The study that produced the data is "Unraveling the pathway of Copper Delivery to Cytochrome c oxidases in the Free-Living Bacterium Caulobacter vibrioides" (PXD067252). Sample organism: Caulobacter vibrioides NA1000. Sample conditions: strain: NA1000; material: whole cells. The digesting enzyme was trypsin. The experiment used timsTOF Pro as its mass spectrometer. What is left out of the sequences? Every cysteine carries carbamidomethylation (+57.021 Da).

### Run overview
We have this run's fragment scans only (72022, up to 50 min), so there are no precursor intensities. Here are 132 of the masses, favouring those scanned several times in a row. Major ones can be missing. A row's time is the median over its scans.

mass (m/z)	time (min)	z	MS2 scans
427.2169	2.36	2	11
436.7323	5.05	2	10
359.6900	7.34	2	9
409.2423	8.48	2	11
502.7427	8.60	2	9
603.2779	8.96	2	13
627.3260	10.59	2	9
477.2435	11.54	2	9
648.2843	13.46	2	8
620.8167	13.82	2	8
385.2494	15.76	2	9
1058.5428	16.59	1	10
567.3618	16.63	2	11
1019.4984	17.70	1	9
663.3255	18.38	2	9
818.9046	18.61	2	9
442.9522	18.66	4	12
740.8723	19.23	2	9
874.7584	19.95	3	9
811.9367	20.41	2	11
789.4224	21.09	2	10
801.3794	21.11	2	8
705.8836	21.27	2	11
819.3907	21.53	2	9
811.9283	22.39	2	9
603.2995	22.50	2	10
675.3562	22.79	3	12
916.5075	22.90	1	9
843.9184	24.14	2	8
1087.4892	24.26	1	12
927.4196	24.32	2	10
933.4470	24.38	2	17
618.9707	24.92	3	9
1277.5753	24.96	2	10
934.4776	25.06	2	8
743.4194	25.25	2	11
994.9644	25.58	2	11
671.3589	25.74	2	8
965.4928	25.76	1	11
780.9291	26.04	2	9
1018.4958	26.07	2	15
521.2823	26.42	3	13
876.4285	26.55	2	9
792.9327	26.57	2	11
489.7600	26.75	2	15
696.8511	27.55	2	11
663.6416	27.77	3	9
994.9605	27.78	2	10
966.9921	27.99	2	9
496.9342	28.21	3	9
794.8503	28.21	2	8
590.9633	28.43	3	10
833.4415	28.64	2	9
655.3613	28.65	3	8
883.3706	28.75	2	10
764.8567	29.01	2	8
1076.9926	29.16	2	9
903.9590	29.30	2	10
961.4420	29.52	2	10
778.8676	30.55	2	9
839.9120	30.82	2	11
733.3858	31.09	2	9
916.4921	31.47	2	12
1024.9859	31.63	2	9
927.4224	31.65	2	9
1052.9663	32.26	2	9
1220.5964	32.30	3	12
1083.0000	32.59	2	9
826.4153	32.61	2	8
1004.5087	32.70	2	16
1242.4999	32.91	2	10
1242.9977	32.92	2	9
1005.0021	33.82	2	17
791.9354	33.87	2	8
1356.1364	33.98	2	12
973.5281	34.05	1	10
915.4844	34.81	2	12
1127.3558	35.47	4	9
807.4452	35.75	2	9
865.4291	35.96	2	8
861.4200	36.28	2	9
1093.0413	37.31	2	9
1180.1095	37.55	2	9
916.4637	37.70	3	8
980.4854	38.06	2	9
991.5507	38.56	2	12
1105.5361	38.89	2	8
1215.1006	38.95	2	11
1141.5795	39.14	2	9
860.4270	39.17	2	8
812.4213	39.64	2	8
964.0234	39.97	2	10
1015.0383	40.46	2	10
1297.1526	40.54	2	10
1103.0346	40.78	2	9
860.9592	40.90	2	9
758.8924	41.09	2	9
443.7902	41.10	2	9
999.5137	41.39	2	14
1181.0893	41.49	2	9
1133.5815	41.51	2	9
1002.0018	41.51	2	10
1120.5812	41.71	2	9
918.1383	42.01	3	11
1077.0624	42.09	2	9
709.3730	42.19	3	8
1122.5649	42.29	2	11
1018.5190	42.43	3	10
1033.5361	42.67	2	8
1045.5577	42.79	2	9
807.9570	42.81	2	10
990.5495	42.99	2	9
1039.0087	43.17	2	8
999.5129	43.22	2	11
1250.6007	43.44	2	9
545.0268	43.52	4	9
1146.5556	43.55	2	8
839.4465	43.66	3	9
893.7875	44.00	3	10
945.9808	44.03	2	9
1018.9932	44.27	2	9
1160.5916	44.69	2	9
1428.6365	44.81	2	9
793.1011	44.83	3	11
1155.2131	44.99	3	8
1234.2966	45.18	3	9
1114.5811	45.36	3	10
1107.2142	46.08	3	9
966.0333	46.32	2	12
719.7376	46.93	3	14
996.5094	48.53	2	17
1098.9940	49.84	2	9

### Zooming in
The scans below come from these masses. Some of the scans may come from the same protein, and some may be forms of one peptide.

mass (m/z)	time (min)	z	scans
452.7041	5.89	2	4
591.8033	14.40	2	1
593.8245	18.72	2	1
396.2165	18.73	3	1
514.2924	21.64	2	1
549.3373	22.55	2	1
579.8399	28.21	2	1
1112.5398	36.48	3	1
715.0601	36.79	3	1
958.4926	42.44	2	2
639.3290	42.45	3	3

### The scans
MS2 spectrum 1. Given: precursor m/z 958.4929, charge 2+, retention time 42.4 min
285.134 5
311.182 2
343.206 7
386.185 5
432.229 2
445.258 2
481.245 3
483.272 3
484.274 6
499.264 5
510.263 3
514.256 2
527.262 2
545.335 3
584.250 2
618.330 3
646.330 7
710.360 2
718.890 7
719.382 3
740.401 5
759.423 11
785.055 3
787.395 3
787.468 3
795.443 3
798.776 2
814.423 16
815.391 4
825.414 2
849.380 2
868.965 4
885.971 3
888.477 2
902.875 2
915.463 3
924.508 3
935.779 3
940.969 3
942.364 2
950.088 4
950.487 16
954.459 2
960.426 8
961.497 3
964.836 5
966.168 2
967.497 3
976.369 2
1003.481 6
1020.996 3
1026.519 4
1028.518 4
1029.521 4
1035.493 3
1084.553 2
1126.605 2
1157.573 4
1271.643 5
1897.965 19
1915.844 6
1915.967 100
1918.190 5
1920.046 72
Peptide: FHTLFLEDVPCLTPAR
How sure: very strong
Annotated peaks: 285.134 b2; 343.206 y3; 386.185 b3; 499.264 b4; 646.330 b5; 759.423 b6; 787.395 b13++; 814.423 y7; 888.477 b7; 1003.481 b8; 1028.518 y9; 1029.521 y9 isotope; 1084.553 b9-H2O; 1157.573 y10; 1915.967 precursor

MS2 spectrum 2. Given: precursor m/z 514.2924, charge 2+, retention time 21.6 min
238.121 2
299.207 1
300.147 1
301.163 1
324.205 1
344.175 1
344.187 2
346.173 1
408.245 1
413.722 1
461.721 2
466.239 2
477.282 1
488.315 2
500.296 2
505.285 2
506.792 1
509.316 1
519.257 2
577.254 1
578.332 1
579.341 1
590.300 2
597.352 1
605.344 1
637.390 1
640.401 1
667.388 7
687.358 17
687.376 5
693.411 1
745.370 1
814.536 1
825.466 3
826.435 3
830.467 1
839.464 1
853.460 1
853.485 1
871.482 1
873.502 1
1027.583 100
Peptide: ALRPASAWR
How sure: very strong
Annotated peaks: 324.205 b3-NH3; 344.175 y2-NH3; 344.187 y6++; 413.722 y7-NH3++; 505.285 precursor-H2O++; 509.316 b5; 519.257 y4; 578.332 b6-H2O; 590.300 y5; 667.388 b7; 687.358 y6; 825.466 a8; 826.435 y7-NH3; 853.460 b8

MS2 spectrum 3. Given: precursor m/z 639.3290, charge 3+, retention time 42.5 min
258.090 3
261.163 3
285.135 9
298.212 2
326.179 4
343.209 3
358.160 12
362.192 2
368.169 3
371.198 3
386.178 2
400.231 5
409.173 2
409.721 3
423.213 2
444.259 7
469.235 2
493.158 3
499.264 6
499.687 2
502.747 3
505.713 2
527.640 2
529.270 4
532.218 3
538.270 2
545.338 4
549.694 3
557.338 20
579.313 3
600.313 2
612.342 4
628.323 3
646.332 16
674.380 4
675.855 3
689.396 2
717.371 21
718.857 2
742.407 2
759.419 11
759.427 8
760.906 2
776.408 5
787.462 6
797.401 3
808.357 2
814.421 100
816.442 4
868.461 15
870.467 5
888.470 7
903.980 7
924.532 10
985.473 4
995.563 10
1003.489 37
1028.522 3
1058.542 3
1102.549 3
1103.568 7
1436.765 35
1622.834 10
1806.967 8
Same neutral mass as scan 1, at another charge and at about the same time. Recurring here: scan 1's b4, b5, b6, b7, b8, y3, y7 and y9.
Peptide: FHTLFLEDVPCLTPAR
How sure: very strong
Annotated peaks: 258.090 int(PC); 285.135 b2; 326.179 y3-NH3; 343.209 y3; 358.160 int(LED); 368.169 b3-H2O; 386.178 b3; 444.259 y4; 499.264 b4; 557.338 y5; 600.313 b10++; 628.323 b5-H2O; 646.332 b5; 717.371 y6; 759.419 b6; 797.401 y7-NH3; 814.421 y7; 816.442 y14++; 870.467 b7-H2O; 888.470 b7; 985.473 b8-H2O; 1003.489 b8; 1028.522 y9; 1102.549 b9

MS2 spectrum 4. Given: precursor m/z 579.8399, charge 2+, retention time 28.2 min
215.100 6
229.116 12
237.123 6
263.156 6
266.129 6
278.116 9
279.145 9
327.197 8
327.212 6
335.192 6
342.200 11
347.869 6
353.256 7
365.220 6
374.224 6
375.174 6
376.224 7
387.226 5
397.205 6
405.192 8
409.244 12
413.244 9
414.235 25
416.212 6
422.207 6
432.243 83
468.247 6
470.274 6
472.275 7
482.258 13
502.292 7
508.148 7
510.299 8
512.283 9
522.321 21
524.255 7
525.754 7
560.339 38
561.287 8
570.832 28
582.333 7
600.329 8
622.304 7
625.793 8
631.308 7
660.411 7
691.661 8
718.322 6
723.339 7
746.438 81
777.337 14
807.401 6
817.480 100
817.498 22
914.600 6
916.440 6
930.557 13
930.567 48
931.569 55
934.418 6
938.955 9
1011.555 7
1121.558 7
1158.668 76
Peptide: DLLASVKPTSK
How sure: very strong
Annotated peaks: 229.116 b2; 335.192 y3; 342.200 b3; 409.244 y8++; 413.244 b4; 414.235 y4-H2O; 432.243 y4; 482.258 b5-H2O; 522.321 y10++; 560.339 y5; 570.832 precursor-H2O++; 746.438 y7; 817.480 y8; 930.557 y9; 1158.668 precursor

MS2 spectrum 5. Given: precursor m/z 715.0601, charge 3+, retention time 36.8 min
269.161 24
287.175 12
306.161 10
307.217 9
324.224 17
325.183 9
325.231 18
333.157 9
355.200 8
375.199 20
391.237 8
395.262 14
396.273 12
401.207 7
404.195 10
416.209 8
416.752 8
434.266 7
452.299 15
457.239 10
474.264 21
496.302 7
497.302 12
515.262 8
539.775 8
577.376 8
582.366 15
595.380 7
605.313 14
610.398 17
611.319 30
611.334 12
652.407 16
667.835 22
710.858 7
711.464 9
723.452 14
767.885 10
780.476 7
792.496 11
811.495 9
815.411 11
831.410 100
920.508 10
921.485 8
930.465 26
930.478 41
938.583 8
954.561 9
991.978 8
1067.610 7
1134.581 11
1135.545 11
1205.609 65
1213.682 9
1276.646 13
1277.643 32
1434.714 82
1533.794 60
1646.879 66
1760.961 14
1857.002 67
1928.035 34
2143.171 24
Peptide: SKAPIIVTGAAGFVGYHVAER
How sure: very strong
Annotated peaks: 269.161 b3-H2O; 287.175 b3; 306.161 y5++; 375.199 y3; 395.262 int(APII); 416.209 y7++; 434.266 b9++; 457.239 y4-NH3; 474.264 y4; 496.302 b11-H2O++; 497.302 b5; 610.398 b6; 611.319 y5; 792.496 b8-H2O; 815.411 y16-NH3++; 831.410 y7; 920.508 b19++; 930.478 y8; 938.583 b10; 1134.581 y10; 1205.609 y11; 1213.682 b13; 1276.646 y12; 1434.714 y14; 1533.794 y15; 1646.879 y16; 1857.002 y18; 1928.035 y19; 2143.171 precursor

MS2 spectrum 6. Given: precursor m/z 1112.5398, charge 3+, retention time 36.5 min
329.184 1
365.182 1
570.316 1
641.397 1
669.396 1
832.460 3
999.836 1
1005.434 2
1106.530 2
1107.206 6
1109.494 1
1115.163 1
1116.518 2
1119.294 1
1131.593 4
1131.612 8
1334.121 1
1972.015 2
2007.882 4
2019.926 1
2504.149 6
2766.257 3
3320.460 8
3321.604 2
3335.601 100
Peptide: QLSAGIVYPN[Deamidated]GYQSHAFTETCPGHSTLLTGK
How sure: weak
Annotated peaks: 329.184 b3; 570.316 b6; 641.397 a7; 669.396 b7; 832.460 b8; 1106.530 precursor-H2O+++; 1109.494 y20-NH3++; 1334.121 y24++; 2504.149 y23; 2766.257 y25; 3335.601 precursor

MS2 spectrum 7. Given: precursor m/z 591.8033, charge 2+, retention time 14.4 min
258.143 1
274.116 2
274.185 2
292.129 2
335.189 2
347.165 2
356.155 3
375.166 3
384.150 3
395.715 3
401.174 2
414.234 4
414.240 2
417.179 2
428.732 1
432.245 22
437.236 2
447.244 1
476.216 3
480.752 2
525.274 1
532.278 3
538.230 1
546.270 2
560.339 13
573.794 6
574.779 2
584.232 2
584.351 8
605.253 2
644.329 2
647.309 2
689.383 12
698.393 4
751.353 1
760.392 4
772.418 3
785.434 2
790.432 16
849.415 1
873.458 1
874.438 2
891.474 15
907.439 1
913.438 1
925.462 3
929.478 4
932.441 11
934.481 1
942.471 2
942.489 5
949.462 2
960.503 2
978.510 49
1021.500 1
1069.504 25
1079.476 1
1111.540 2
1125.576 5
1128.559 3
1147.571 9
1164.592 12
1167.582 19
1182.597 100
Peptide: GFSTTEKPTSK
How sure: very strong
Annotated peaks: 258.143 int(EK); 274.116 b3-H2O; 292.129 b3; 335.189 y3; 375.166 b4-H2O; 395.715 y7++; 414.234 y4-H2O; 432.245 y4; 437.236 y8-H2O++; 476.216 b5-H2O; 480.752 y9-H2O++; 560.339 y5; 605.253 b6-H2O; 689.383 y6; 751.353 b7; 772.418 y7-H2O; 790.432 y7; 873.458 y8-H2O; 874.438 y8-NH3; 891.474 y8; 932.441 b9-NH3; 949.462 b9; 960.503 y9-H2O; 978.510 y9; 1125.576 y10; 1182.597 precursor

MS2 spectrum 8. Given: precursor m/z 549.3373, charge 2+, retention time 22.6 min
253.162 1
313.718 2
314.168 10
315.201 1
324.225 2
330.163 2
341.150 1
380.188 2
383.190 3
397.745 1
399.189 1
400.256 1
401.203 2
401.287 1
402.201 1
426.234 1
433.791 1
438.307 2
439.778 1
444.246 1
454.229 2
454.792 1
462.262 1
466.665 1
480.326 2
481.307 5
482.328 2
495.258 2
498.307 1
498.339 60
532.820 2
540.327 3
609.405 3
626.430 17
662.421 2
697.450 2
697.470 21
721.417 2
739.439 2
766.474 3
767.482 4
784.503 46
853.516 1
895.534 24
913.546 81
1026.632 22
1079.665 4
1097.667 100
Peptide: AIESAKPILR
How sure: very strong
Annotated peaks: 313.718 y5++; 314.168 b3; 324.225 int(PIL); 330.163 int(IES); 383.190 b4-H2O; 401.203 b4; 401.287 y3; 454.229 b5-H2O; 480.326 y4-H2O; 481.307 y4-NH3; 498.339 y4; 540.327 precursor-H2O++; 609.405 y5-NH3; 626.430 y5; 697.470 y6; 767.482 y7-NH3; 784.503 y7; 895.534 y8-H2O; 913.546 y8; 1026.632 y9; 1097.667 precursor

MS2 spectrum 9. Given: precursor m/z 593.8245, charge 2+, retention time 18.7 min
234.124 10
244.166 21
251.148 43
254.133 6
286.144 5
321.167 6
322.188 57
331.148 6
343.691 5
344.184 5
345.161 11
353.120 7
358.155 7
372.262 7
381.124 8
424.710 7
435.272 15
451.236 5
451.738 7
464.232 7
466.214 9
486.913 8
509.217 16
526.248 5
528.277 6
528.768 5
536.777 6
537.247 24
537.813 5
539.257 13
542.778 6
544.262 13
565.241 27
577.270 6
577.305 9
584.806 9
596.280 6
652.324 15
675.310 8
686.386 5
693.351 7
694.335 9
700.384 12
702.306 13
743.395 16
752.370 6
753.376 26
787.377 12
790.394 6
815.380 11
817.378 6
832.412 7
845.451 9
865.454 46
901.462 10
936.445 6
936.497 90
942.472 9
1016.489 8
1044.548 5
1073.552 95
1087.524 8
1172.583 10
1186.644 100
Peptide: LHALCGYKPK
How sure: very strong
Annotated peaks: 244.166 y2; 251.148 b2; 322.188 b3; 345.161 int(ALC); 372.262 y3; 381.124 int(CGY); 435.272 b4; 509.217 int(CGYK); 528.768 y9-NH3++; 652.324 b6; 752.370 y6; 815.380 b7; 865.454 y7; 936.497 y8; 1073.552 y9; 1186.644 precursor

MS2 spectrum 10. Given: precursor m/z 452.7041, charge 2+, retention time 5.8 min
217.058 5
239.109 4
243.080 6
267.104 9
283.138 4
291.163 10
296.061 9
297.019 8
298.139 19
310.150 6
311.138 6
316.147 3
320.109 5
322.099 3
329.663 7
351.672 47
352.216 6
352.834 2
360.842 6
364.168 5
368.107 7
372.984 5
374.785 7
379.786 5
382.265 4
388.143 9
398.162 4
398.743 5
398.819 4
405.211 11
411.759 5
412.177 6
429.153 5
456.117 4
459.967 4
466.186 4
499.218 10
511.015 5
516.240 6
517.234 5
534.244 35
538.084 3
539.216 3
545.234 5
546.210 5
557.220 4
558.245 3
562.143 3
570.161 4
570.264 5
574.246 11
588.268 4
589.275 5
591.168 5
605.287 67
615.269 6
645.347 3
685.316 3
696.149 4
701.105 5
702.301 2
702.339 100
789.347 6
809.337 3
Peptide: SDPAENSGK
How sure: very strong
Annotated peaks: 291.163 y3; 298.139 int(PAE); 351.672 y7++; 388.143 int(ENSG); 405.211 y4; 412.177 int(PAEN); 516.240 y5-H2O; 517.234 y5-NH3; 534.244 y5; 588.268 y6-NH3; 605.287 y6; 685.316 y7-NH3; 702.339 y7

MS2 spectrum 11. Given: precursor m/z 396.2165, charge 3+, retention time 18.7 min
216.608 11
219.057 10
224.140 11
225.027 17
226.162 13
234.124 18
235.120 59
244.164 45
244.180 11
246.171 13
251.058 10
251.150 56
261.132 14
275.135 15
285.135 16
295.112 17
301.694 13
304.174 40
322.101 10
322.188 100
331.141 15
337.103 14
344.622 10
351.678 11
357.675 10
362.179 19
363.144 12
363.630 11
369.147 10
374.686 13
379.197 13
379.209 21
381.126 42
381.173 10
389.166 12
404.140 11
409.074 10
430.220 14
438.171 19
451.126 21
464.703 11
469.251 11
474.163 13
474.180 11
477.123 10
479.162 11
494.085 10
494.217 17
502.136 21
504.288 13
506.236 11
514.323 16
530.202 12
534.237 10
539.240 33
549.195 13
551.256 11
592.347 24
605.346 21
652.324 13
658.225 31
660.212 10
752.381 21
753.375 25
Same neutral mass as scan 9, at another charge and at about the same time. Recurring here: that scan's b2, b3, b6, y2 and y6.
Peptide: LHALCGYKPK
How sure: very strong
Annotated peaks: 244.164 y2; 251.150 b2; 304.174 b3-H2O; 322.188 b3; 331.141 int(LCG); 381.126 int(CGY); 592.347 y5; 652.324 b6; 752.381 y6

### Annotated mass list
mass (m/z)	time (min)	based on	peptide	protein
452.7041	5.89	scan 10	SDPAENSGK	msrP
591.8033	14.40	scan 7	GFSTTEKPTSK	msrP
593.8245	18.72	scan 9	LHALCGYKPK	UDP-N-acetylglucosamine 4-epimerase (A0A0H3CC61)
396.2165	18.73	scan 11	LHALCGYKPK	UDP-N-acetylglucosamine 4-epimerase (A0A0H3CC61)
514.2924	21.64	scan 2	ALRPASAWR	lnt
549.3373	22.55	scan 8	AIESAKPILR	lnt
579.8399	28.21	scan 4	DLLASVKPTSK	msrP
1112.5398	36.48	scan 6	QLSAGIVYPN[Deamidated]GYQSHAFTETCPGHSTLLTGK (only a guess)	Alkaline phosphatase (A0A0H3CCE1), if the peptide is right
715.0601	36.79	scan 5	SKAPIIVTGAAGFVGYHVAER	UDP-N-acetylglucosamine 4-epimerase (A0A0H3CC61)
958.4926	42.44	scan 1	FHTLFLEDVPCLTPAR	zapE
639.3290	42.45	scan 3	FHTLFLEDVPCLTPAR	zapE

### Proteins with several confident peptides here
- Scans 2 and 8: 2 peptides of Apolipoprotein N-acyltransferase (lnt, Q9AC16). These scans cover residues 118-126 and 440-449 of its 530 residues.
- Scans 4, 7 and 10: 3 peptides of Protein-methionine-sulfoxide reductase catalytic subunit MsrP (msrP, Q9A4T2). These scans cover residues 52-62, 79-87 and 144-154 of its 306 residues.
- Scans 5, 9 and 11: 2 peptides of UDP-N-acetylglucosamine 4-epimerase (CCNA_02463, A0A0H3CC61). These scans cover residues 2-22 and 296-305 of its 324 residues.